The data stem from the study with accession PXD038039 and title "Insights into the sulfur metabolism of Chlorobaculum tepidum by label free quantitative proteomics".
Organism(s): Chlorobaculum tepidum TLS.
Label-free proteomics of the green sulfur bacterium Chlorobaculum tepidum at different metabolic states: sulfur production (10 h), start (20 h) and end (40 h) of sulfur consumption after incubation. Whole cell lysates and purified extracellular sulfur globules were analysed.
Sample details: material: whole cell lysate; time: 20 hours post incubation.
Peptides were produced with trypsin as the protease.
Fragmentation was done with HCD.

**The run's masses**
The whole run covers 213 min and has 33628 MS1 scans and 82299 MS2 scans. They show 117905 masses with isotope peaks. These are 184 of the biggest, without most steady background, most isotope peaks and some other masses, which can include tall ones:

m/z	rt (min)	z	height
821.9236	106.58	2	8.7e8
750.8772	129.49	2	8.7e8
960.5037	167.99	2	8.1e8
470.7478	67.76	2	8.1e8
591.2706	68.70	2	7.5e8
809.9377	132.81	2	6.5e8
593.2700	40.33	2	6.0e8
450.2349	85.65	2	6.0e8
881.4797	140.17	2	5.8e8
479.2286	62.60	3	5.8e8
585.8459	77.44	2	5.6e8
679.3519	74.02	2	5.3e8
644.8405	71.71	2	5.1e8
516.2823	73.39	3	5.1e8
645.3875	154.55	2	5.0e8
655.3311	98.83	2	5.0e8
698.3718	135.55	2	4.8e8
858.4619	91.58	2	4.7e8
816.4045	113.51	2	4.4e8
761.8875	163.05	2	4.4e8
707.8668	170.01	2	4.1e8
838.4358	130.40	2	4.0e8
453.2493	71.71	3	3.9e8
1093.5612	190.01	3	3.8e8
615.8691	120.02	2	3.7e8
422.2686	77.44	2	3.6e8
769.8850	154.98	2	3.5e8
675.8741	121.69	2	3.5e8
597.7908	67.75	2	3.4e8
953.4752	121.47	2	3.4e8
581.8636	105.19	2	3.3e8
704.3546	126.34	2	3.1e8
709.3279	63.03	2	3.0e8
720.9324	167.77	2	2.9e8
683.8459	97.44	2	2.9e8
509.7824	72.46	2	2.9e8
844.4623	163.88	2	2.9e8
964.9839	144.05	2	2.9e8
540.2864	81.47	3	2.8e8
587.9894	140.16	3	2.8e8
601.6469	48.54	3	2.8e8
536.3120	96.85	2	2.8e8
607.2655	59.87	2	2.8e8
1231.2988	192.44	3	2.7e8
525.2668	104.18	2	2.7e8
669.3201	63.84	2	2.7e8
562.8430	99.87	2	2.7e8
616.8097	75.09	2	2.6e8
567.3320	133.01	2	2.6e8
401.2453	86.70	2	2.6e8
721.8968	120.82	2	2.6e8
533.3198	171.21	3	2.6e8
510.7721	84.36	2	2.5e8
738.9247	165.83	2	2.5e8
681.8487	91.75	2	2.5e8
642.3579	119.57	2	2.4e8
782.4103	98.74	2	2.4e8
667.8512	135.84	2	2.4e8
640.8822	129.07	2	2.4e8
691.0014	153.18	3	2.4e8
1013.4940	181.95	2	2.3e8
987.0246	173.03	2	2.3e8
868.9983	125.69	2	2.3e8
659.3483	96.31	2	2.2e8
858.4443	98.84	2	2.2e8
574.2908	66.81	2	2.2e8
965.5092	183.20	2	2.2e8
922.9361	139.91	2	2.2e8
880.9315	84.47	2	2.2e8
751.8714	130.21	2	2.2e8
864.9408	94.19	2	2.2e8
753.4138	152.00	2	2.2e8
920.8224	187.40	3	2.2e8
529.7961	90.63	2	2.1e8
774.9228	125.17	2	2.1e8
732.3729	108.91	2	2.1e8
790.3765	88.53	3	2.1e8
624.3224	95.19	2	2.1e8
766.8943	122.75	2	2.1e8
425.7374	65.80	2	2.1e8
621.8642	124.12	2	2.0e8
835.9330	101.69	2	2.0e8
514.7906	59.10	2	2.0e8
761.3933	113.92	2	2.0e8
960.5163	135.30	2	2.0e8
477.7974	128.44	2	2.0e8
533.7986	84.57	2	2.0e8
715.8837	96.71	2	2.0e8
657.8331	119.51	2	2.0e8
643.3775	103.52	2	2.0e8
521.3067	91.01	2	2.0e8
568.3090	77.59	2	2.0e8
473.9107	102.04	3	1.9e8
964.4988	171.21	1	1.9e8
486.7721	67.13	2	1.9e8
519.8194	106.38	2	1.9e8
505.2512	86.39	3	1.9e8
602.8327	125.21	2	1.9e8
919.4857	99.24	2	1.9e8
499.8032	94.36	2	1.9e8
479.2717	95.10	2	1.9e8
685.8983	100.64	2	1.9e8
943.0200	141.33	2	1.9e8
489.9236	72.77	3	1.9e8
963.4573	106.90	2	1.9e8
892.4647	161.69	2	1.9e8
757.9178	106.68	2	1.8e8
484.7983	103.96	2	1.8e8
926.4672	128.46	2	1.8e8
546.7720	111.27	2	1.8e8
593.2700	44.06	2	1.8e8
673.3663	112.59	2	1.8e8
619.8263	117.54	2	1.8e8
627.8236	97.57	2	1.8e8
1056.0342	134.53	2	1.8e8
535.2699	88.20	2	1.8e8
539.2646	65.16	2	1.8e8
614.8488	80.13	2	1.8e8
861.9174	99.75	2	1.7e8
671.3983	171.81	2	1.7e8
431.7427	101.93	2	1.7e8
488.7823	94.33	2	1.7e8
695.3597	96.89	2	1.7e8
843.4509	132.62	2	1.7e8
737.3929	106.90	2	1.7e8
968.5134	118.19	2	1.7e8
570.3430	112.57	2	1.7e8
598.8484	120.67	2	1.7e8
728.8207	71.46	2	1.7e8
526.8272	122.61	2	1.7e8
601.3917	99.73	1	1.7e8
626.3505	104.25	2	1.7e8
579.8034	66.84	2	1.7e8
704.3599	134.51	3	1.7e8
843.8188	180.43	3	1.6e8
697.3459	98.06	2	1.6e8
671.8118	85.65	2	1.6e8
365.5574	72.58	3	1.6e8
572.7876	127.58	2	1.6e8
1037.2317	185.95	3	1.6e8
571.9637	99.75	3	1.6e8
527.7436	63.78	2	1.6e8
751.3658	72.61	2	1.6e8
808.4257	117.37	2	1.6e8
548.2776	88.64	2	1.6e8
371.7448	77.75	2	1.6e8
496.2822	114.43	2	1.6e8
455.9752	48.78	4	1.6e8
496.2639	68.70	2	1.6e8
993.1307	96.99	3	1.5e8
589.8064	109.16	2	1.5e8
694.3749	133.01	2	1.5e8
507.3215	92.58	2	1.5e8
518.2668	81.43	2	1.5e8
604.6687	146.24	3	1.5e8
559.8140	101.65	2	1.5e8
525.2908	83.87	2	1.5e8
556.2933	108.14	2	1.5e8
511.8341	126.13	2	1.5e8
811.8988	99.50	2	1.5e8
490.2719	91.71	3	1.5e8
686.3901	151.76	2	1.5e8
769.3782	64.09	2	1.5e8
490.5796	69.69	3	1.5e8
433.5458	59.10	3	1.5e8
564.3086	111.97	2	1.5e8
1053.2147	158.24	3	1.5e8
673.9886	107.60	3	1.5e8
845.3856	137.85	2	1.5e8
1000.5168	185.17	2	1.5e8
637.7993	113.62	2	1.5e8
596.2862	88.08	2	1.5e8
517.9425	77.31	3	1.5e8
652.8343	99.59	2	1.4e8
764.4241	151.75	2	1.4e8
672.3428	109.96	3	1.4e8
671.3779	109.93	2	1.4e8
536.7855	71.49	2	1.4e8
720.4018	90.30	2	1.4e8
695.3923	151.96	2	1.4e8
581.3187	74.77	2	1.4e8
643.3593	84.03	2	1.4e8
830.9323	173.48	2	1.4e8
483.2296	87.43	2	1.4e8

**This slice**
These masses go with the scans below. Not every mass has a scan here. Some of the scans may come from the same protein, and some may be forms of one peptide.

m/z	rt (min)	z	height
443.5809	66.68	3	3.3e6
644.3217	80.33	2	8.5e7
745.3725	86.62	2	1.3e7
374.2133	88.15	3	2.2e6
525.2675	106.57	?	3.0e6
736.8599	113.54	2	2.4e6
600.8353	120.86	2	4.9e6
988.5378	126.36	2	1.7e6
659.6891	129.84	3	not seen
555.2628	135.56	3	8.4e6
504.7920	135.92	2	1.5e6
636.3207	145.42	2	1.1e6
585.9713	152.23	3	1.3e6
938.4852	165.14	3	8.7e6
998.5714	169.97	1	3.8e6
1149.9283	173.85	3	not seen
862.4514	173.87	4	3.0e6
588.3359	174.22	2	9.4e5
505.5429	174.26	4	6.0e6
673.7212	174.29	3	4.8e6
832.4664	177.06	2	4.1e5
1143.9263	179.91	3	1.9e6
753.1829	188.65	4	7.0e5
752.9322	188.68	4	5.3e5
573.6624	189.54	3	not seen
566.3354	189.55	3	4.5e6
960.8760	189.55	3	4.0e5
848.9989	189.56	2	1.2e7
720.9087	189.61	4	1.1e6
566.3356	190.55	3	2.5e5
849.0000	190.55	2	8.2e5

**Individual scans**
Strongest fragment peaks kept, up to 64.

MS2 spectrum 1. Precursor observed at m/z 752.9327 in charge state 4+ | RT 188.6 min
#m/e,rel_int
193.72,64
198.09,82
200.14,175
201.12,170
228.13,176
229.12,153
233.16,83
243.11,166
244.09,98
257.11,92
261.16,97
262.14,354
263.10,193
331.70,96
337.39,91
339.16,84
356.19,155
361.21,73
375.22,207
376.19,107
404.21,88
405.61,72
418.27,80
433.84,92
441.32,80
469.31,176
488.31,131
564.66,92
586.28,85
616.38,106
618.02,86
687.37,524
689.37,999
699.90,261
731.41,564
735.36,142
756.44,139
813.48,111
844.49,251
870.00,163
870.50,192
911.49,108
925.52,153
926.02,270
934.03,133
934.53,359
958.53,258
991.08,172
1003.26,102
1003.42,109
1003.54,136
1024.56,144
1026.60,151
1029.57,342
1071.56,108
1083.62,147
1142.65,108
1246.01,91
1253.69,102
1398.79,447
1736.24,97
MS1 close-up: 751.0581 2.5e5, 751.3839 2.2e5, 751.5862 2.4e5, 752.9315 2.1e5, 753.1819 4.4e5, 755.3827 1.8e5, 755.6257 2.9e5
Hits:
* KAGVIFDINAIQNILPHRYPFLLIDK | 0.99
Protein: Bifunctional enzyme LpxC/FabZ (lpxC/fabZ, Q8KBX0)
Peak annotations: 262.14: y2 | 375.22: y3 | 488.31: y4 | 1398.79: y11 | 699.90: y11²⁺ | 756.44: y12²⁺ | 870.00: y14²⁺ | 934.03: y15²⁺ | 200.14: b2 | 469.31: b5 | 616.38: b6 | 731.41: b7 | 844.49: b8 | 958.53: b9 | 1029.57: b10 | 1142.65: b11 | 925.52: y15-NH3²⁺ | 1253.69: b12-NH3 | 441.32: a5 | 228.13: internal AGV | 356.19: internal IQN | 376.19: internal IFD | 870.50: y14²⁺+i | 926.02: y15-NH3²⁺+i

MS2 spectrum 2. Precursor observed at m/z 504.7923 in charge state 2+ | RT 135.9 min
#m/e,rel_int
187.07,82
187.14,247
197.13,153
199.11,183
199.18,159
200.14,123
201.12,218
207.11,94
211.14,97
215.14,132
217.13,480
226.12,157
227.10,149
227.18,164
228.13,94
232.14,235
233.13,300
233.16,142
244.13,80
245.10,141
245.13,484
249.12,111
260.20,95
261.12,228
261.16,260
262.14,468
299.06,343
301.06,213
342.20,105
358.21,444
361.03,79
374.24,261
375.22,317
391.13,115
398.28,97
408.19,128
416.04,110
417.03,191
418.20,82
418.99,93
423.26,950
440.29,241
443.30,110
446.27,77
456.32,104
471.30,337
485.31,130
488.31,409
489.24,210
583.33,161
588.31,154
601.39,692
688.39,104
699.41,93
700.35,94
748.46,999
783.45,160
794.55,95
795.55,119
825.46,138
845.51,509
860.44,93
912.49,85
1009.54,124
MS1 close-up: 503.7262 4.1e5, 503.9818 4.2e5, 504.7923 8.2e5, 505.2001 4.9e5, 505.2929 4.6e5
Compared with scan 1, this peptide measures about 2000.13 Da lighter. The peaks in common include that scan's y2, y3 and y4.
Hits:
* YPFLLIDK | 0.99
Protein: Bifunctional enzyme LpxC/FabZ (lpxC/fabZ, Q8KBX0)
Peak annotations: 262.14: y2 | 375.22: y3 | 488.31: y4 | 601.39: y5 | 748.46: y6 | 845.51: y7 | 423.26: y7²⁺ | 261.12: b2 | 408.19: b3 | 244.13: y2-H2O | 233.13: a2 | 342.20: internal LID | 358.21: internal PFL | 374.24: internal FLL | 471.30: internal PFLL | 699.41: internal PFLLID

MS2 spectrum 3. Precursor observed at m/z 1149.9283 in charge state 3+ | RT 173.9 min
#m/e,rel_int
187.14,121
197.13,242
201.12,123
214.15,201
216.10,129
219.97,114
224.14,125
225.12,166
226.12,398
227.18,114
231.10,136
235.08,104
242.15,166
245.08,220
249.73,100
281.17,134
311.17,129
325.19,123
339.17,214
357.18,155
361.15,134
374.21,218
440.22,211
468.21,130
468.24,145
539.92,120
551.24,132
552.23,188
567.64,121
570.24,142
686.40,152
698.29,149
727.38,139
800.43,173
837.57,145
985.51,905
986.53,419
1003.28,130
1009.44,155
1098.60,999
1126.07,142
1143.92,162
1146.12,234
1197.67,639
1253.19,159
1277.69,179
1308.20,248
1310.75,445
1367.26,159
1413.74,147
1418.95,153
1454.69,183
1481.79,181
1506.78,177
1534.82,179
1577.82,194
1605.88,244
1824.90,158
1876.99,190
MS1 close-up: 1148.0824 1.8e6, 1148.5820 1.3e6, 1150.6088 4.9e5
Hits:
* QLDETEVQ[Deamidated]TLADKVGVDASHLVLGQNGILNNR | 0.85
Protein: Bifunctional enzyme LpxC/FabZ (lpxC/fabZ, Q8KBX0)
Peak annotations: 686.40: y6 | 800.43: y7 | 985.51: y9 | 1098.60: y10 | 1197.67: y11 | 1310.75: y12 | 1534.82: y14 | 1605.88: y15 | 1876.99: y18 | 1481.79: y28²⁺ | 242.15: b2 | 357.18: b3 | 1126.07: b21²⁺ | 1308.20: y25-H2O²⁺ | 224.14: b2-H2O | 225.12: b2-NH3 | 339.17: b3-H2O | 468.21: b4-H2O | 570.24: b5-NH3 | 698.29: b6-H2O | 1454.69: b13-H2O | 1824.90: b17-H2O | 214.15: a2 | 1143.92: prec-H2O³⁺ | 227.18: internal IL | 231.10: internal ET | 245.08: internal DE

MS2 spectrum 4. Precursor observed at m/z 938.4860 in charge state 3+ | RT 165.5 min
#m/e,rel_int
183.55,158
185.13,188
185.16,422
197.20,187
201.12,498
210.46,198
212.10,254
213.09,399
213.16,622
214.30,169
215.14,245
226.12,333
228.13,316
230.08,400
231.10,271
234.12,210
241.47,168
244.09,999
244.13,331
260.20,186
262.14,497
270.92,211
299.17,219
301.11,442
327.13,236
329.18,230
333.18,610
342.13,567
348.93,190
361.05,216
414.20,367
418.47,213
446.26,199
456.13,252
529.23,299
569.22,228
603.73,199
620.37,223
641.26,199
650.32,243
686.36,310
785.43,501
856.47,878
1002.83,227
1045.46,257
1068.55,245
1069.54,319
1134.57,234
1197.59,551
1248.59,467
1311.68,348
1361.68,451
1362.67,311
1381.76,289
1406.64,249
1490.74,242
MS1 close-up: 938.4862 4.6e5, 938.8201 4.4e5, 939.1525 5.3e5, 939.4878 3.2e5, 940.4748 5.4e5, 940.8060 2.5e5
Hits:
* GADIDNAIVIVDKQLDETEVQTLADK | 0.60
Protein: Bifunctional enzyme LpxC/FabZ (lpxC/fabZ, Q8KBX0), if the peptide is right
Peak annotations: 262.14: y2 | 333.18: y3 | 446.26: y4 | 1248.59: y11 | 1361.68: y12 | 244.09: b3 | 244.13: y2-H2O | 329.18: y6-H2O²⁺ | 569.22: b6-NH3 | 299.17: internal NAI | 301.11: internal DNA | 414.20: internal IDNA

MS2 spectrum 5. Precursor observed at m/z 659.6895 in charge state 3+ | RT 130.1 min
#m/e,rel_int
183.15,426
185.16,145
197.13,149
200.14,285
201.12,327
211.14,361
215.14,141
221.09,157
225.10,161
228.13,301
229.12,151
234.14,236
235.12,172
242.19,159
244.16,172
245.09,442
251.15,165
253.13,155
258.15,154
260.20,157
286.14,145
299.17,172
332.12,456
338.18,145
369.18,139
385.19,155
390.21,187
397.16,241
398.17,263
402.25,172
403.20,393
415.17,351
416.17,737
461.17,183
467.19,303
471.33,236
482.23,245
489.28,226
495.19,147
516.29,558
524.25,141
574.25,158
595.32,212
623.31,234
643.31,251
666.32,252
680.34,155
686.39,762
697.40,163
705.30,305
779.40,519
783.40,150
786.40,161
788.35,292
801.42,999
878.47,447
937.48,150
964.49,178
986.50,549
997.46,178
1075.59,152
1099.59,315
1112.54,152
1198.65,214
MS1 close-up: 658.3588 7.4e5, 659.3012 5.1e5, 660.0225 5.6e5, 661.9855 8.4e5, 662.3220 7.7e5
Hits:
* VGVDASHLVLGQN[Deamidated]GILNNR | 0.90
Protein: Bifunctional enzyme LpxC/FabZ (lpxC/fabZ, Q8KBX0)
Peak annotations: 403.20: y3 | 516.29: y4 | 686.39: y6 | 801.42: y7 | 986.50: y9 | 1099.59: y10 | 1198.65: y11 | 666.32: b7 | 779.40: b8 | 390.21: b8²⁺ | 878.47: b9 | 385.19: y3-H2O | 286.14: internal VDA | 299.17: internal LGQ | 338.18: internal SHL

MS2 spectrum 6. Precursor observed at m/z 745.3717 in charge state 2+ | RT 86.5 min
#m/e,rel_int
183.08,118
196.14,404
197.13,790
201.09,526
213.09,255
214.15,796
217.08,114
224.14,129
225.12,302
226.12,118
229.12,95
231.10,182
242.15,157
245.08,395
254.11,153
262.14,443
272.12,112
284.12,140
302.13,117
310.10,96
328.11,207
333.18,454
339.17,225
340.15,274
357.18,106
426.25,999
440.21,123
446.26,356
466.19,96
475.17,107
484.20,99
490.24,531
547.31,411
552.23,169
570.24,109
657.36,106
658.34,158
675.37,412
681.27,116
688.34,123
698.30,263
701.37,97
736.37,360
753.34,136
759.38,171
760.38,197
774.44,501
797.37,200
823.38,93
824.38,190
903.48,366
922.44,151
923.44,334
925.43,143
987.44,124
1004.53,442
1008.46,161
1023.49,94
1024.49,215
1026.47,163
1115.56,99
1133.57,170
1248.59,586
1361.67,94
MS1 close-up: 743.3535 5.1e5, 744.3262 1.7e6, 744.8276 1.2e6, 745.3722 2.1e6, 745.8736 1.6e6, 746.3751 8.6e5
Hits:
* QLDETEVQTLADK | 0.99
Protein: Bifunctional enzyme LpxC/FabZ (lpxC/fabZ, Q8KBX0)
Peak annotations: 262.14: y2 | 333.18: y3 | 446.26: y4 | 547.31: y5 | 675.37: y6 | 774.44: y7 | 903.48: y8 | 1004.53: y9 | 1133.57: y10 | 1248.59: y11 | 1361.67: y12 | 242.15: b2 | 357.18: b3 | 657.36: y6-H2O | 658.34: y6-NH3 | 1115.56: y10-H2O | 224.14: b2-H2O | 225.12: b2-NH3 | 339.17: b3-H2O | 340.15: b3-NH3 | 570.24: b5-NH3 | 698.30: b6-H2O | 797.37: b7-H2O | 925.43: b8-H2O | 1026.47: b9-H2O | 214.15: a2 | 736.37: prec-H2O²⁺ | 213.09: internal ET-H2O | 217.08: internal DE-CO | 229.12: internal LD | 231.10: internal ET | 245.08: internal DE | 475.17: internal DETE

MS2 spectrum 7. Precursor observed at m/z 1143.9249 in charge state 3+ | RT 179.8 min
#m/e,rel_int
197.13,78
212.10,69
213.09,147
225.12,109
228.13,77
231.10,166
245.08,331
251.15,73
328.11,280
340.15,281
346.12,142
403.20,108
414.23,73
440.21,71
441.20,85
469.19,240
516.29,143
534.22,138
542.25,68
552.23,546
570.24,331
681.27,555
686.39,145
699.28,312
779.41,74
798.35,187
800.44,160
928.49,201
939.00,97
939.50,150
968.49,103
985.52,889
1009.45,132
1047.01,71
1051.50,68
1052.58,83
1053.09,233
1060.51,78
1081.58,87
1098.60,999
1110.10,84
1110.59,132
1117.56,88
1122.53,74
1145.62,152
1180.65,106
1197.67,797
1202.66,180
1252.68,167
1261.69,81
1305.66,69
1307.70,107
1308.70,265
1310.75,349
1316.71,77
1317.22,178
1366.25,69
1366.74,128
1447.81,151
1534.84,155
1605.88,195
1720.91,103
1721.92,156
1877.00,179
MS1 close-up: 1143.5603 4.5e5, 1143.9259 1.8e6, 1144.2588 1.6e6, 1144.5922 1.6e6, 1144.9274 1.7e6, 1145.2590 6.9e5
Compared with scan 3, this peptide measures about 18.01 Da lighter. Recurring here: scan 3's y7, y9, y10, y11, y12, y14, y15 and y18.
Hits:
* [Gln->pyro-Glu]-QLDETEVQTLADKVGVDASHLVLGQNGILNNR | 0.99
Protein: Bifunctional enzyme LpxC/FabZ (lpxC/fabZ, Q8KBX0)
Peak annotations: 403.20: y3 | 516.29: y4 | 686.39: y6 | 800.44: y7 | 928.49: y8 | 985.52: y9 | 1098.60: y10 | 1197.67: y11 | 1310.75: y12 | 1447.81: y13 | 1534.84: y14 | 1605.88: y15 | 1720.91: y16 | 1877.00: y18 | 939.00: y18²⁺ | 1052.58: y20²⁺ | 1110.10: y21²⁺ | 1145.62: y22²⁺ | 1252.68: y24²⁺ | 1316.71: y25²⁺ | 1366.25: y26²⁺ | 225.12: b2 | 340.15: b3 | 469.19: b4 | 570.24: b5 | 699.28: b6 | 798.35: b7 | 1060.51: b20²⁺ | 968.49: y9-NH3 | 1081.58: y10-NH3 | 1180.65: y11-NH3 | 1307.70: y25-H2O²⁺ | 552.23: b5-H2O | 681.27: b6-H2O | 1009.45: b9-H2O | 1122.53: b10-H2O | 1051.50: b20-H2O²⁺ | 197.13: a2 | 441.20: a4 | 542.25: a5 | 213.09: internal ET-H2O | 228.13: internal VQ | 231.10: internal ET | 245.08: internal DE | 251.15: internal HL | 328.11: internal DET-H2O | 346.12: internal DET | 414.23: internal QTLA | 939.50: y18²⁺+i | 1110.59: y21²⁺+i | 1317.22: y25²⁺+i | 1366.74: y26²⁺+i | 1721.92: y16+i

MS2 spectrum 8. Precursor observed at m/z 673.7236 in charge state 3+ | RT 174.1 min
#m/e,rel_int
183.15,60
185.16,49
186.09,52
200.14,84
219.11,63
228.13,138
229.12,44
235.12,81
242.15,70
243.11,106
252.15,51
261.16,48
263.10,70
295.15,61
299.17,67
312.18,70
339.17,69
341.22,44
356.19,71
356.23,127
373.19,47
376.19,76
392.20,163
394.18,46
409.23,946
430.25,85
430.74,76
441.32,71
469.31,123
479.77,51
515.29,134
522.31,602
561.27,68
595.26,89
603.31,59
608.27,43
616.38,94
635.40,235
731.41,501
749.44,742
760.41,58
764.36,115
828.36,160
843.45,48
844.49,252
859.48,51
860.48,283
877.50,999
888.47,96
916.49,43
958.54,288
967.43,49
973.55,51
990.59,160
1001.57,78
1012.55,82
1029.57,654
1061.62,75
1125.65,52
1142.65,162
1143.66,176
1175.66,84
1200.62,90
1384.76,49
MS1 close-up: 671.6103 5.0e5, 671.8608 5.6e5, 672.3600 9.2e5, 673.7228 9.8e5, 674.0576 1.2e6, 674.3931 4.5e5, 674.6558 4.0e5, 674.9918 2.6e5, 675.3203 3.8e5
Relative to scan 1, the neutral mass is about 989.55 Da lighter. The peaks in common include scan 1's b2, b5, b6, b7, b8, b9, b10 and b11. Shifted by that mass: that scan's y11 to 409.23 (y3 here).
Hits:
* KAGVIFDINAIQNILPHR | 0.99
Protein: Bifunctional enzyme LpxC/FabZ (lpxC/fabZ, Q8KBX0)
Peak annotations: 312.18: y2 | 409.23: y3 | 522.31: y4 | 635.40: y5 | 749.44: y6 | 877.50: y7 | 990.59: y8 | 1061.62: y9 | 1175.66: y10 | 200.14: b2 | 356.23: b4 | 469.31: b5 | 616.38: b6 | 731.41: b7 | 844.49: b8 | 958.54: b9 | 479.77: b9²⁺ | 1029.57: b10 | 515.29: b10²⁺ | 1142.65: b11 | 1384.76: b13 | 295.15: y2-NH3 | 392.20: y3-NH3 | 860.48: y7-NH3 | 430.74: y7-NH3²⁺ | 973.55: y8-NH3 | 1012.55: b10-NH3 | 441.32: a5 | 1001.57: a10 | 186.09: internal NA | 228.13: internal IN | 229.12: internal DI | 235.12: internal PH | 242.15: internal IQ | 243.11: internal QN | 261.16: internal IF | 263.10: internal FD | 299.17: internal INA | 341.22: internal NIL | 356.19: internal IQN | 376.19: internal IFD | 1143.66: b11+i
Another precursor seems to contribute: M[Oxidation]VFSNPFQLIGYAADM[Oxidation]GK (3+), giving 394.18: b3 | 595.26: b5 | 608.27: y6 | 828.36: y8 | 967.43: b8

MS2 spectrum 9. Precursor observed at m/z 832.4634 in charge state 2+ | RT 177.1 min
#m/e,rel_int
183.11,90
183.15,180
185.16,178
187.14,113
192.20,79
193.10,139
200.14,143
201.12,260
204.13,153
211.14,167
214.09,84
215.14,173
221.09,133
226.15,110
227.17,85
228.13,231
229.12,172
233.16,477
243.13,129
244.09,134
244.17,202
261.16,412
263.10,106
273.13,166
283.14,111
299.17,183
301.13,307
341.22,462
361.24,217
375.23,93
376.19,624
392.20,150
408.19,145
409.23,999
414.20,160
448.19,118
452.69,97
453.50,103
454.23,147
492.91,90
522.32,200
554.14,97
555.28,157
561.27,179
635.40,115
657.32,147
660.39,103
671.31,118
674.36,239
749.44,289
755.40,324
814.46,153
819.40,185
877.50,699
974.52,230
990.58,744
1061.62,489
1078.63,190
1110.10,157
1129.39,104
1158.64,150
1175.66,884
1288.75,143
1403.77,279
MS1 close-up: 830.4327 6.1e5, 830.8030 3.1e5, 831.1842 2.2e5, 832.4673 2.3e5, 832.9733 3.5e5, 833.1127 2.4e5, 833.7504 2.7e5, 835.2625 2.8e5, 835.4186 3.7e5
Against scan 8, the neutral mass is about 355.24 Da lighter. Shared peaks include that scan's y3, y4, y5, y6, y7, y8, y9 and y10.
Hits:
* IFDINAIQNILPHR | 0.99
Protein: Bifunctional enzyme LpxC/FabZ (lpxC/fabZ, Q8KBX0)
Peak annotations: 409.23: y3 | 522.32: y4 | 635.40: y5 | 749.44: y6 | 877.50: y7 | 990.58: y8 | 1061.62: y9 | 1175.66: y10 | 1288.75: y11 | 1403.77: y12 | 261.16: b2 | 376.19: b3 | 392.20: y3-NH3 | 1158.64: y10-NH3 | 657.32: b6-NH3 | 233.16: a2 | 183.15: internal LP-CO | 200.14: internal IN-CO | 201.12: internal DI-CO | 211.14: internal LP | 227.17: internal IL | 228.13: internal IN | 229.12: internal DI | 263.10: internal FD | 299.17: internal INA | 341.22: internal NIL | 414.20: internal DINA

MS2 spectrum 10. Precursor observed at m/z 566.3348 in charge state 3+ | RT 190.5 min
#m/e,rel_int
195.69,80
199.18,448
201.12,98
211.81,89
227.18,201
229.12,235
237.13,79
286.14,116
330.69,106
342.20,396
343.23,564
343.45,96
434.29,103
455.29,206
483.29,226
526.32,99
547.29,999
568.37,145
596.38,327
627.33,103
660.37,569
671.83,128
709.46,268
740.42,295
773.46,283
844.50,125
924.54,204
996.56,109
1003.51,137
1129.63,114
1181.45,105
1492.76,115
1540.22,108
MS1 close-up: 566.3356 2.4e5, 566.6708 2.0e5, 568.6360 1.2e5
Hits:
* LLDLLGDLALLGM[Oxidation]PVK | 0.99
Protein: Bifunctional enzyme LpxC/FabZ (lpxC/fabZ, Q8KBX0)
Peak annotations: 343.23: y3 | 547.29: y5 | 660.37: y6 | 330.69: y6²⁺ | 773.46: y7 | 844.50: y8 | 1129.63: y11 | 227.18: b2 | 342.20: b3 | 455.29: b4 | 568.37: b5 | 740.42: b7 | 924.54: b9 | 483.29: y5-CH4SO | 596.38: y6-CH4SO | 709.46: y7-CH4SO | 199.18: a2 | 201.12: internal LD-CO | 229.12: internal LD | 286.14: internal LGD

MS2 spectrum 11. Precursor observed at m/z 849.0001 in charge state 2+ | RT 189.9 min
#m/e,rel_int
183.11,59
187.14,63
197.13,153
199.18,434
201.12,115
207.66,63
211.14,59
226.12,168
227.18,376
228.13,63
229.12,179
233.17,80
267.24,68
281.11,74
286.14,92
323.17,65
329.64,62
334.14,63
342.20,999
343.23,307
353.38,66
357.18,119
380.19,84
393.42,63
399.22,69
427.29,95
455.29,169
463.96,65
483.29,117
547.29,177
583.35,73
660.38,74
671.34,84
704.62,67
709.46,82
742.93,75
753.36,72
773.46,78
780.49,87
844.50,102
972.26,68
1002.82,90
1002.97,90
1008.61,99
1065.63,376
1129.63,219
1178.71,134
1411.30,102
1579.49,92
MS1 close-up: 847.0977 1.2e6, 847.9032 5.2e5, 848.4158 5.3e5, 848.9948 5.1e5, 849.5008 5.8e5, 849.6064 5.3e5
The same neutral mass as scan 10, in a different charge state. Recurring here: scan 10's b3, b4, y3, y5, y6, y7, y8 and y11.
Hits:
* LLDLLGDLALLGM[Oxidation]PVK | 0.99
Protein: Bifunctional enzyme LpxC/FabZ (lpxC/fabZ, Q8KBX0)
Peak annotations: 343.23: y3 | 547.29: y5 | 660.38: y6 | 773.46: y7 | 844.50: y8 | 1129.63: y11 | 227.18: b2 | 342.20: b3 | 455.29: b4 | 483.29: y5-CH4SO | 709.46: y7-CH4SO | 780.49: y8-CH4SO | 1008.61: y10-CH4SO | 1065.63: y11-CH4SO | 1178.71: y12-CH4SO | 199.18: a2 | 427.29: a4 | 197.13: internal PV | 201.12: internal LD-CO | 229.12: internal LD | 286.14: internal LGD | 357.18: internal GDLA | 399.22: internal DLLG

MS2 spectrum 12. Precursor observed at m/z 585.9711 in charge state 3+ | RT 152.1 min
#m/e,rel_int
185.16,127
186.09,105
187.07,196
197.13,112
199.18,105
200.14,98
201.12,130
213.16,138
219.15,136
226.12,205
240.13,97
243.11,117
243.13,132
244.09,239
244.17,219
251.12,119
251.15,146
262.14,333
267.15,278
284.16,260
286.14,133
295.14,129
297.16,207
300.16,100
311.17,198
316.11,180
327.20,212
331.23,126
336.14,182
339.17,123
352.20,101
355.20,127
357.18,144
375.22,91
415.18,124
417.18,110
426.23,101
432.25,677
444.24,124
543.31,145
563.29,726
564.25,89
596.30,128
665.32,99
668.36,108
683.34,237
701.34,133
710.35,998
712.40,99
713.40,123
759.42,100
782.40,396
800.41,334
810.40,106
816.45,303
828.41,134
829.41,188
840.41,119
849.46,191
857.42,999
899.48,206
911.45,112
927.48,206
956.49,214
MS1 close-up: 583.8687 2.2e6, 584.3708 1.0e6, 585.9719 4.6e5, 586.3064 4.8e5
Hits:
* ENIKESVVFFMGIDK | 0.99
Protein: Bifunctional enzyme LpxC/FabZ (lpxC/fabZ, Q8KBX0)
Peak annotations: 262.14: y2 | 375.22: y3 | 432.25: y4 | 563.29: y5 | 710.35: y6 | 857.42: y7 | 956.49: y8 | 244.09: b2 | 357.18: b3 | 701.34: b6 | 800.41: b7 | 899.48: b8 | 339.17: b3-H2O | 596.30: b5-H2O | 683.34: b6-H2O | 782.40: b7-H2O | 267.15: internal FF-CO | 286.14: internal GID | 295.14: internal FF | 336.14: internal FMG | 417.18: internal MGID | 444.24: internal KESV

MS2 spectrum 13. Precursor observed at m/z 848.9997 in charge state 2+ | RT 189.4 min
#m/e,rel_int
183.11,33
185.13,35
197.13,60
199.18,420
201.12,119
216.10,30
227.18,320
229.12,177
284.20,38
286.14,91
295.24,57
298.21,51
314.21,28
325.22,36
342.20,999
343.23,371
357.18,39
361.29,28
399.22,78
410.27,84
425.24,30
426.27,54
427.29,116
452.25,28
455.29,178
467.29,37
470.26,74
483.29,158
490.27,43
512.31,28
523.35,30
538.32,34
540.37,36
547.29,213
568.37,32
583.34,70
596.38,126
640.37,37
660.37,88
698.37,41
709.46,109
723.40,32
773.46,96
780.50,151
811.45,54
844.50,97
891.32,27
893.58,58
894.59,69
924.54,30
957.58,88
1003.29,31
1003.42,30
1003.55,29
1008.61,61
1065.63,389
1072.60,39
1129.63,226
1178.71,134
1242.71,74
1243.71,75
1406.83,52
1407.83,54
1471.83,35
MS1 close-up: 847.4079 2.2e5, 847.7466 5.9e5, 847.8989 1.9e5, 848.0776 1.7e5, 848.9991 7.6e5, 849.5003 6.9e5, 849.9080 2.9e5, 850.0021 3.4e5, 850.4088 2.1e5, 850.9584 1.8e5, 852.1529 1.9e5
The same precursor as scan 11. Shared peaks include scan 11's b3, b4, y3, y5, y6, y7, y8 and y11.
Hits:
* LLDLLGDLALLGM[Oxidation]PVK | 0.99
Protein: Bifunctional enzyme LpxC/FabZ (lpxC/fabZ, Q8KBX0)
Peak annotations: 343.23: y3 | 490.27: y4 | 547.29: y5 | 660.37: y6 | 773.46: y7 | 844.50: y8 | 957.58: y9 | 1129.63: y11 | 1242.71: y12 | 227.18: b2 | 342.20: b3 | 455.29: b4 | 568.37: b5 | 924.54: b9 | 325.22: y3-H2O | 426.27: y4-CH4SO | 483.29: y5-CH4SO | 596.38: y6-CH4SO | 709.46: y7-CH4SO | 780.50: y8-CH4SO | 893.58: y9-CH4SO | 1008.61: y10-CH4SO | 1065.63: y11-CH4SO | 1178.71: y12-CH4SO | 1406.83: y14-CH4SO | 199.18: a2 | 314.21: a3 | 427.29: a4 | 540.37: a5 | 185.13: internal LA | 197.13: internal PV | 201.12: internal LD-CO | 229.12: internal LD | 284.20: internal LLG | 286.14: internal LGD | 298.21: internal LAL | 357.18: internal GDLA | 399.22: internal DLLG | 1243.71: y12+i | 1407.83: y14-CH4SO+i

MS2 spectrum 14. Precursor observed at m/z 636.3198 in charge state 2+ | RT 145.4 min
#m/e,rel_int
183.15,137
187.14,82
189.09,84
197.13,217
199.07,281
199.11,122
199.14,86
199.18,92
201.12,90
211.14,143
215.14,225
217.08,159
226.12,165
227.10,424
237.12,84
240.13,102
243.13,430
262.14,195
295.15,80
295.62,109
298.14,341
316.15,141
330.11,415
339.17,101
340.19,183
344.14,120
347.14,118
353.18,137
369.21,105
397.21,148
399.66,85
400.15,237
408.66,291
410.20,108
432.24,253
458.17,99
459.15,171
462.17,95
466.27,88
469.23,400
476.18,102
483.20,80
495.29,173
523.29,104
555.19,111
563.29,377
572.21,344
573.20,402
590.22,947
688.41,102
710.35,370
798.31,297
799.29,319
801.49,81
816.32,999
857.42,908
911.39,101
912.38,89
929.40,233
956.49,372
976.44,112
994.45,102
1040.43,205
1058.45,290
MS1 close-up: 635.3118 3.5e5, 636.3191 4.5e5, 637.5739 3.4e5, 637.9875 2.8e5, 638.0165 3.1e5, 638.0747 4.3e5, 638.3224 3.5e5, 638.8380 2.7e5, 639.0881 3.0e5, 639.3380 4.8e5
Relative to scan 12, the neutral mass is about 484.27 Da lighter. Shared peaks include that scan's y2, y4, y5, y6, y7 and y8. Shifted by that mass: scan 12's b6 to 217.08 (b2 here), b7 to 316.15 (b3 here).
Hits:
* ESVVFFMGIDK | 0.99
Protein: Bifunctional enzyme LpxC/FabZ (lpxC/fabZ, Q8KBX0)
Peak annotations: 262.14: y2 | 432.24: y4 | 563.29: y5 | 710.35: y6 | 857.42: y7 | 956.49: y8 | 217.08: b2 | 316.15: b3 | 199.07: b2-H2O | 298.14: b3-H2O | 397.21: b4-H2O | 189.09: a2 | 483.20: internal FFMG

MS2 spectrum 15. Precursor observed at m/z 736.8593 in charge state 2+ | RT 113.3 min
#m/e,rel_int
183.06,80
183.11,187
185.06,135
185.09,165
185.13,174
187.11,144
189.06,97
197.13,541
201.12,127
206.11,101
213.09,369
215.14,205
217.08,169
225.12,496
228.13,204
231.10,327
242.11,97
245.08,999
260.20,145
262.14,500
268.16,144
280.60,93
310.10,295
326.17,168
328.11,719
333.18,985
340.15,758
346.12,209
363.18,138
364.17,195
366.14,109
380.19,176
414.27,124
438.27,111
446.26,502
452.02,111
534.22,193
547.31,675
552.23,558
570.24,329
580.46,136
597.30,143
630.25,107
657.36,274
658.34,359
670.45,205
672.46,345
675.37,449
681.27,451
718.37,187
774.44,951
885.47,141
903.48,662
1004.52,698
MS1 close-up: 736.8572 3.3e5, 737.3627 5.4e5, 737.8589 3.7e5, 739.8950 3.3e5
Relative to scan 6, the neutral mass is about 17.02 Da lighter. The peaks in common include scan 6's y2, y3, y4, y5, y6, y7, y8 and y9. Shifted by that mass: scan 6's b2 to 225.12, b3 to 340.15.
Hits:
* [Gln->pyro-Glu]-QLDETEVQTLADK | 0.99
Protein: Bifunctional enzyme LpxC/FabZ (lpxC/fabZ, Q8KBX0)
Peak annotations: 262.14: y2 | 333.18: y3 | 446.26: y4 | 547.31: y5 | 675.37: y6 | 774.44: y7 | 903.48: y8 | 1004.52: y9 | 225.12: b2 | 340.15: b3 | 570.24: b5 | 657.36: y6-H2O | 658.34: y6-NH3 | 885.47: y8-H2O | 552.23: b5-H2O | 681.27: b6-H2O | 197.13: a2 | 185.13: internal LA | 213.09: internal ET-H2O | 215.14: internal TL | 217.08: internal DE-CO | 228.13: internal VQ | 231.10: internal ET | 245.08: internal DE | 328.11: internal DET-H2O | 346.12: internal DET

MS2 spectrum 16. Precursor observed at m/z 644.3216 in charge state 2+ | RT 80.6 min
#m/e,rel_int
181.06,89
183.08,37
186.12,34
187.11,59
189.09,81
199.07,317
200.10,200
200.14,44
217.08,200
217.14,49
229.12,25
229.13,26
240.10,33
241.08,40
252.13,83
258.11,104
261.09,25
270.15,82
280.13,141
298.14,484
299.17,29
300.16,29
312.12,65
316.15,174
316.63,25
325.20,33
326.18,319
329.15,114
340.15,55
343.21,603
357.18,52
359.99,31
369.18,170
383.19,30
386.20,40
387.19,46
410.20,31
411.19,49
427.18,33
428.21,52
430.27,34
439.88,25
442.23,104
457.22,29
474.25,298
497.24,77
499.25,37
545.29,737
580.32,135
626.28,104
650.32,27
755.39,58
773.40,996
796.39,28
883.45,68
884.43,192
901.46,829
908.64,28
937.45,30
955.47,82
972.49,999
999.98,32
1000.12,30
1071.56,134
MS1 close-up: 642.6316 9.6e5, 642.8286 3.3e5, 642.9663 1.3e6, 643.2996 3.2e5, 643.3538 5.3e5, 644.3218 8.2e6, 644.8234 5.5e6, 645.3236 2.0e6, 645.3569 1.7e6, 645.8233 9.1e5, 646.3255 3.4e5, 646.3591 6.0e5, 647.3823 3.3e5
Relative to scan 14, the neutral mass is about 16.00 Da heavier. Recurring here: that scan's b2 and b3. Moved by the same mass: that scan's y8 to 972.49.
Hits:
* ESVVFFM[Oxidation]GIDK | 0.60
Protein: Bifunctional enzyme LpxC/FabZ (lpxC/fabZ, Q8KBX0), if the peptide is right
Peak annotations: 972.49: y8 | 1071.56: y9 | 217.08: b2 | 316.15: b3 | 428.21: y7-H2O²⁺ | 955.47: y8-NH3 | 199.07: b2-H2O | 298.14: b3-H2O | 189.09: a2

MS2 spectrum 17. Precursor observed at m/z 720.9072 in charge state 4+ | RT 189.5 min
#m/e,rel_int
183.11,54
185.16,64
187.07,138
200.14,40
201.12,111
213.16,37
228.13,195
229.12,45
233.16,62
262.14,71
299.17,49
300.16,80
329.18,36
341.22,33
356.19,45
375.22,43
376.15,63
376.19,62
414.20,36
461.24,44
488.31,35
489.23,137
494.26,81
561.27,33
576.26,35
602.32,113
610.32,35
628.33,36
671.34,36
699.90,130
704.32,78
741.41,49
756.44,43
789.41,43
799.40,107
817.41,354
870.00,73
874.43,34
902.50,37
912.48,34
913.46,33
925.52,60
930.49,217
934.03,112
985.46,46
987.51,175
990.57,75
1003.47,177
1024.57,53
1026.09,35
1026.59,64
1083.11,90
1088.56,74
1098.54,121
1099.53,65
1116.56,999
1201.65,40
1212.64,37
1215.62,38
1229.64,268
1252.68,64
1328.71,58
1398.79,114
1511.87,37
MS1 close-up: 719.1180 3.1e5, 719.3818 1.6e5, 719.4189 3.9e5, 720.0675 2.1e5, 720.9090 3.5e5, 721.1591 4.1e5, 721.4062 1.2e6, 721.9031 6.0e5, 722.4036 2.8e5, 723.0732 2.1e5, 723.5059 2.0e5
Relative to scan 1, this peptide measures about 128.10 Da lighter. Recurring here: that scan's y2, y3, y4, y11, y11²⁺, y12²⁺, y14²⁺ and y15²⁺. Shifted by that mass: scan 1's b5 to 341.22 (b4 here).
Hits:
* AGVIFDINAIQNILPHRYPFLLIDK | 0.99
Protein: Bifunctional enzyme LpxC/FabZ (lpxC/fabZ, Q8KBX0)
Peak annotations: 262.14: y2 | 375.22: y3 | 488.31: y4 | 1398.79: y11 | 699.90: y11²⁺ | 1511.87: y12 | 756.44: y12²⁺ | 870.00: y14²⁺ | 934.03: y15²⁺ | 990.57: y16²⁺ | 1026.09: y17²⁺ | 1083.11: y18²⁺ | 228.13: b3 | 341.22: b4 | 925.52: y15-NH3²⁺ | 200.14: a3 | 299.17: internal INA | 356.19: internal IQN | 376.19: internal IFD | 414.20: internal DINA | 1026.59: y17²⁺+i

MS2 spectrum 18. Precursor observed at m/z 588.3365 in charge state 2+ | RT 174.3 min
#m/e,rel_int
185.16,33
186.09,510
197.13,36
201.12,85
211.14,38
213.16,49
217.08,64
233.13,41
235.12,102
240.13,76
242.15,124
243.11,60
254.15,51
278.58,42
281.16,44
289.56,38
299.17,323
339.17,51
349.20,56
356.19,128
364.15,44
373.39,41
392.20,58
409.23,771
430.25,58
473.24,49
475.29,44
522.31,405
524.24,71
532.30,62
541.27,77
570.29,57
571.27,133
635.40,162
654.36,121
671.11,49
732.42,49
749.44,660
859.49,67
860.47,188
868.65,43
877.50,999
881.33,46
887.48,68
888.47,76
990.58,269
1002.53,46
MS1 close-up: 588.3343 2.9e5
Relative to scan 9, this peptide measures about 488.25 Da lighter. Shared peaks include that scan's y3, y4, y5, y6, y7 and y8.
Hits:
* NAIQNILPHR | 0.99
Protein: Bifunctional enzyme LpxC/FabZ (lpxC/fabZ, Q8KBX0)
Peak annotations: 409.23: y3 | 522.31: y4 | 635.40: y5 | 749.44: y6 | 877.50: y7 | 990.58: y8 | 186.09: b2 | 299.17: b3 | 541.27: b5 | 654.36: b6 | 392.20: y3-NH3 | 732.42: y6-NH3 | 860.47: y7-NH3 | 281.16: b3-H2O | 524.24: b5-NH3 | 211.14: internal LP | 235.12: internal PH | 242.15: internal IQ | 243.11: internal QN | 356.19: internal IQN

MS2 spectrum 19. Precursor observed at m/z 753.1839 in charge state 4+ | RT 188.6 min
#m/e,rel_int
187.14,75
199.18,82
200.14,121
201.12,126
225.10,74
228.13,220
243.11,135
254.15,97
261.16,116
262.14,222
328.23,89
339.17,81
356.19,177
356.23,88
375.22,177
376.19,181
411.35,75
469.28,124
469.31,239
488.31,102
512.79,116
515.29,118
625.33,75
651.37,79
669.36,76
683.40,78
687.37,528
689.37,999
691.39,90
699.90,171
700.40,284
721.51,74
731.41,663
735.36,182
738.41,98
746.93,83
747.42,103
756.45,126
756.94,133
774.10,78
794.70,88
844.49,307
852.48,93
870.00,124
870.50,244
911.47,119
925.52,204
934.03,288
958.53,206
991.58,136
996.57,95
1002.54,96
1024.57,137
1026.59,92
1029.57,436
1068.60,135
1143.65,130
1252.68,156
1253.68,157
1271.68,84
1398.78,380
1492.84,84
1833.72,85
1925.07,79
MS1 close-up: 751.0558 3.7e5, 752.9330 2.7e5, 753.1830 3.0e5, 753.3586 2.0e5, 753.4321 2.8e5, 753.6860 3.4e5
Hits:
* KAGVIFDINAIQNILPHRYPFLLIDK via the M+1 peak | 0.98
Protein: Bifunctional enzyme LpxC/FabZ (lpxC/fabZ, Q8KBX0)
Peak annotations: 262.14: y2 | 375.22: y3 | 488.31: y4 | 651.37: y10²⁺ | 1398.78: y11 | 699.90: y11²⁺ | 756.45: y12²⁺ | 870.00: y14²⁺ | 934.03: y15²⁺ | 200.14: b2 | 356.23: b4 | 469.31: b5 | 731.41: b7 | 844.49: b8 | 958.53: b9 | 1029.57: b10 | 515.29: b10²⁺ | 691.39: y11-NH3²⁺ | 925.52: y15-NH3²⁺ | 1253.68: b12-NH3 | 328.23: a4 | 228.13: internal IN | 243.11: internal QN | 261.16: internal IF | 356.19: internal IQN | 376.19: internal IFD | 469.28: internal IQNI | 700.40: y11²⁺+i | 756.94: y12²⁺+i | 870.50: y14²⁺+i

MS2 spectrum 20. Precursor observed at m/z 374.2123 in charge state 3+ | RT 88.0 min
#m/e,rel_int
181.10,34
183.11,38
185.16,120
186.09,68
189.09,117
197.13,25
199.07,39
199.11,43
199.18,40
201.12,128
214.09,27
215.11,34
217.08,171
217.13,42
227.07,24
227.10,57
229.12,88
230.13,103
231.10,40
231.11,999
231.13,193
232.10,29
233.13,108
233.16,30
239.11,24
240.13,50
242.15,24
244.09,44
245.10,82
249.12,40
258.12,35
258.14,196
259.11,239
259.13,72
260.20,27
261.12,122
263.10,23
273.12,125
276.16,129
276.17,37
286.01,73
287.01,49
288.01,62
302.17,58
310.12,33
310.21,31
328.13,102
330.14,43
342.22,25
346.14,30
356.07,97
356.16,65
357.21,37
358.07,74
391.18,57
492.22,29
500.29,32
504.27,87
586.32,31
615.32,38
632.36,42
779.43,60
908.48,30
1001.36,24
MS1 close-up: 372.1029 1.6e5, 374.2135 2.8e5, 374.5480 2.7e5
Hits:
* IVEFKLDEK | 0.99
Protein: Bifunctional enzyme LpxC/FabZ (lpxC/fabZ, Q8KBX0)
Peak annotations: 276.16: y2 | 391.18: y3 | 504.27: y4 | 632.36: y5 | 779.43: y6 | 908.48: y7 | 258.14: y2-H2O | 259.13: y2-NH3 | 357.21: b6-NH3²⁺ | 185.16: a2

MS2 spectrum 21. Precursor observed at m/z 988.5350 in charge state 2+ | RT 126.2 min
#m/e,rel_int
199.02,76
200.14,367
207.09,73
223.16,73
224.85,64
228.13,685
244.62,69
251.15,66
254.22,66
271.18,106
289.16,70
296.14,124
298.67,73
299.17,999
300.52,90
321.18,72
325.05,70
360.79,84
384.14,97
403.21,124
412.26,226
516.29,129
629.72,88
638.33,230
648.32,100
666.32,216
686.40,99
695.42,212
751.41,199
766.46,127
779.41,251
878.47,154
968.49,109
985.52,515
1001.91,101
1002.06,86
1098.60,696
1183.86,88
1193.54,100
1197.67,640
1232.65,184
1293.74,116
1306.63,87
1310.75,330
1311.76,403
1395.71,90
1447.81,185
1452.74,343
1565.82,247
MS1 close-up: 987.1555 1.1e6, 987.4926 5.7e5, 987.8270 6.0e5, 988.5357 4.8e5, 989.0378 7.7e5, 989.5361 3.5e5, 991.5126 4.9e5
Against scan 5, this peptide measures about 0.99 Da lighter. Recurring here: that scan's b7, b8, b9, y3 and y4. Shifted by that mass: that scan's y9 to 985.52, y10 to 1098.60, y11 to 1197.67.
Hits:
* VGVDASHLVLGQNGILNNR | 0.99
Protein: Bifunctional enzyme LpxC/FabZ (lpxC/fabZ, Q8KBX0)
Peak annotations: 289.16: y2 | 403.21: y3 | 516.29: y4 | 985.52: y9 | 1098.60: y10 | 1197.67: y11 | 1310.75: y12 | 1447.81: y13 | 666.32: b7 | 779.41: b8 | 878.47: b9 | 968.49: y9-NH3 | 648.32: b7-H2O | 638.33: a7 | 751.41: a8 | 296.14: internal ASH | 299.17: internal LGQ | 1311.76: y12+i

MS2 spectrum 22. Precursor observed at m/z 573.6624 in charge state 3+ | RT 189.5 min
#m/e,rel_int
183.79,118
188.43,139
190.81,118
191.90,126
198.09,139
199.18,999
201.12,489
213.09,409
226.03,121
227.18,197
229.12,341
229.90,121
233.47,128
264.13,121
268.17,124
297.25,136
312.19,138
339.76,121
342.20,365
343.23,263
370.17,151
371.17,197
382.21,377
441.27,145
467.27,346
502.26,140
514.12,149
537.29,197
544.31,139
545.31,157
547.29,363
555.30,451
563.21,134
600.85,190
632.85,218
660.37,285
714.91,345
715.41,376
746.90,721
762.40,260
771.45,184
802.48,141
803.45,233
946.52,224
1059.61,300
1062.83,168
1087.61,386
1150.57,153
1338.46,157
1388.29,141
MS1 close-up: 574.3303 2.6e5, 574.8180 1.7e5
Compared with scan 11, this peptide measures about 21.98 Da heavier. The peaks in common include scan 11's b2, b3, y3, y5 and y6.
Hits:
* LLDLLGDLALLGM[Oxidation]PVK + a sodium ion in place of a proton (+21.982 Da) (site open) | 0.90
Protein: Bifunctional enzyme LpxC/FabZ (lpxC/fabZ, Q8KBX0)
Peak annotations: 343.23: y3 | 547.29: y5 | 660.37: y6 | 632.85: y12²⁺ | 746.90: y14²⁺ | 803.45: y15²⁺ | 227.18: b2 | 342.20: b3 | 762.40: b7 | 946.52: b9 | 1059.61: b10 | 1087.61: y11-CH4SO | 600.85: y12-CH4SO²⁺ | 714.91: y14-CH4SO²⁺ | 771.45: y15-CH4SO²⁺ | 199.18: a2 | 715.41: y14-CH4SO²⁺+i

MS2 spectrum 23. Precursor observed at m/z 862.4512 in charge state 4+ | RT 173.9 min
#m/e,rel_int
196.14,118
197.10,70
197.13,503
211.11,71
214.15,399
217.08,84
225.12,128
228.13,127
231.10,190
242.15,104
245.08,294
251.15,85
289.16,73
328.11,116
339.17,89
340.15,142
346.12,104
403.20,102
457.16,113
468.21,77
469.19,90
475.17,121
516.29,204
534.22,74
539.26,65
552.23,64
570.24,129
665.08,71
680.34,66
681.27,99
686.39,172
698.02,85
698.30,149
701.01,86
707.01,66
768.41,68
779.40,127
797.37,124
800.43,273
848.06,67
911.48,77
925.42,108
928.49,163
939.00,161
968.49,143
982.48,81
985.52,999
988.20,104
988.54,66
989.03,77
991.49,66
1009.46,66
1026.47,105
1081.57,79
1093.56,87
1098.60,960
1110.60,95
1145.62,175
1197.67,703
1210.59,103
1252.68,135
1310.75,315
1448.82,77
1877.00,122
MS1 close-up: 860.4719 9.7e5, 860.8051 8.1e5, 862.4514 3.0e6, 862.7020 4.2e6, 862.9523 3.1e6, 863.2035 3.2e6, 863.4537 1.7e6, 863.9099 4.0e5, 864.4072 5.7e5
Compared with scan 3, the neutral mass is about 0.99 Da lighter. The peaks in common include that scan's b2, y6, y7, y9, y10, y11, y12 and y18.
Hits:
* QLDETEVQTLADKVGVDASHLVLGQNGILNNR | 0.90
Protein: Bifunctional enzyme LpxC/FabZ (lpxC/fabZ, Q8KBX0)
Peak annotations: 289.16: y2 | 403.20: y3 | 516.29: y4 | 686.39: y6 | 800.43: y7 | 928.49: y8 | 985.52: y9 | 1098.60: y10 | 1197.67: y11 | 1310.75: y12 | 1877.00: y18 | 939.00: y18²⁺ | 988.54: y19²⁺ | 1145.62: y22²⁺ | 1252.68: y24²⁺ | 242.15: b2 | 911.48: y8-NH3 | 968.49: y9-NH3 | 1081.57: y10-NH3 | 225.12: b2-NH3 | 339.17: b3-H2O | 340.15: b3-NH3 | 468.21: b4-H2O | 469.19: b4-NH3 | 570.24: b5-NH3 | 698.30: b6-H2O | 797.37: b7-H2O | 925.42: b8-H2O | 1026.47: b9-H2O | 1210.59: b11-H2O | 991.49: b19-H2O²⁺ | 214.15: a2 | 217.08: internal DE-CO | 228.13: internal VQ | 231.10: internal ET | 245.08: internal DE | 251.15: internal HL | 328.11: internal DET-H2O | 346.12: internal DET | 475.17: internal DETE

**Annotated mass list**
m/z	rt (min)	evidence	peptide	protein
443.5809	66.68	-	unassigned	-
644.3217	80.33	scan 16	ESVVFFM[Oxidation]GIDK (uncertain)	lpxC/fabZ, if the peptide is right
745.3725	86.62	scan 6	QLDETEVQTLADK	lpxC/fabZ
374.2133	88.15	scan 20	IVEFKLDEK	lpxC/fabZ
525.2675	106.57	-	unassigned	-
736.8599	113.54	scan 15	[Gln->pyro-Glu]-QLDETEVQTLADK	lpxC/fabZ
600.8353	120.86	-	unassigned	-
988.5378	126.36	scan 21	VGVDASHLVLGQNGILNNR	lpxC/fabZ
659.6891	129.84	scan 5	VGVDASHLVLGQN[Deamidated]GILNNR	lpxC/fabZ
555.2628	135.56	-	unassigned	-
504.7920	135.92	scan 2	YPFLLIDK	lpxC/fabZ
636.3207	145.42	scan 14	ESVVFFMGIDK	lpxC/fabZ
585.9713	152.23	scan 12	ENIKESVVFFMGIDK	lpxC/fabZ
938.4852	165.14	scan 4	GADIDNAIVIVDKQLDETEVQTLADK (uncertain)	lpxC/fabZ, if the peptide is right
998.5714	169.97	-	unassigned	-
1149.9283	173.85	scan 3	QLDETEVQ[Deamidated]TLADKVGVDASHLVLGQNGILNNR	lpxC/fabZ
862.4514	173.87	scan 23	QLDETEVQTLADKVGVDASHLVLGQNGILNNR	lpxC/fabZ
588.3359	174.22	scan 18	NAIQNILPHR	lpxC/fabZ
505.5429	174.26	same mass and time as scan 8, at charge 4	KAGVIFDINAIQNILPHR	lpxC/fabZ
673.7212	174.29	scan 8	KAGVIFDINAIQNILPHR	lpxC/fabZ
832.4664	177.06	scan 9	IFDINAIQNILPHR	lpxC/fabZ
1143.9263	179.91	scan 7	[Gln->pyro-Glu]-QLDETEVQTLADKVGVDASHLVLGQNGILNNR	lpxC/fabZ
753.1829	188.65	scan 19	KAGVIFDINAIQNILPHRYPFLLIDK via the M+1 peak	lpxC/fabZ
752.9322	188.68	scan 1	KAGVIFDINAIQNILPHRYPFLLIDK	lpxC/fabZ
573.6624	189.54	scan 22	LLDLLGDLALLGM[Oxidation]PVK + a sodium ion in place of a proton (+21.982 Da) (site open)	lpxC/fabZ
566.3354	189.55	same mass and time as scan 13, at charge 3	LLDLLGDLALLGM[Oxidation]PVK	lpxC/fabZ
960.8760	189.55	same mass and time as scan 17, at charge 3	AGVIFDINAIQNILPHRYPFLLIDK	lpxC/fabZ
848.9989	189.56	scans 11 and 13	LLDLLGDLALLGM[Oxidation]PVK	lpxC/fabZ
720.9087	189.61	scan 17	AGVIFDINAIQNILPHRYPFLLIDK	lpxC/fabZ
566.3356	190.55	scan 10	LLDLLGDLALLGM[Oxidation]PVK	lpxC/fabZ
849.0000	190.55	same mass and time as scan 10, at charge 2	LLDLLGDLALLGM[Oxidation]PVK	lpxC/fabZ

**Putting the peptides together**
- Scans 1, 2, 3, 5, 6, 7, 8, 9, 10, 11, 12, 13, 14, 15, 17, 18, 19, 20, 21, 22 and 23: 13 peptides of Bifunctional enzyme LpxC/FabZ (lpxC/fabZ, Q8KBX0). These scans cover residues 222-253, 266-281, 319-353 and 399-413 of its 467 residues. Scans 4 and 16 may belong here too.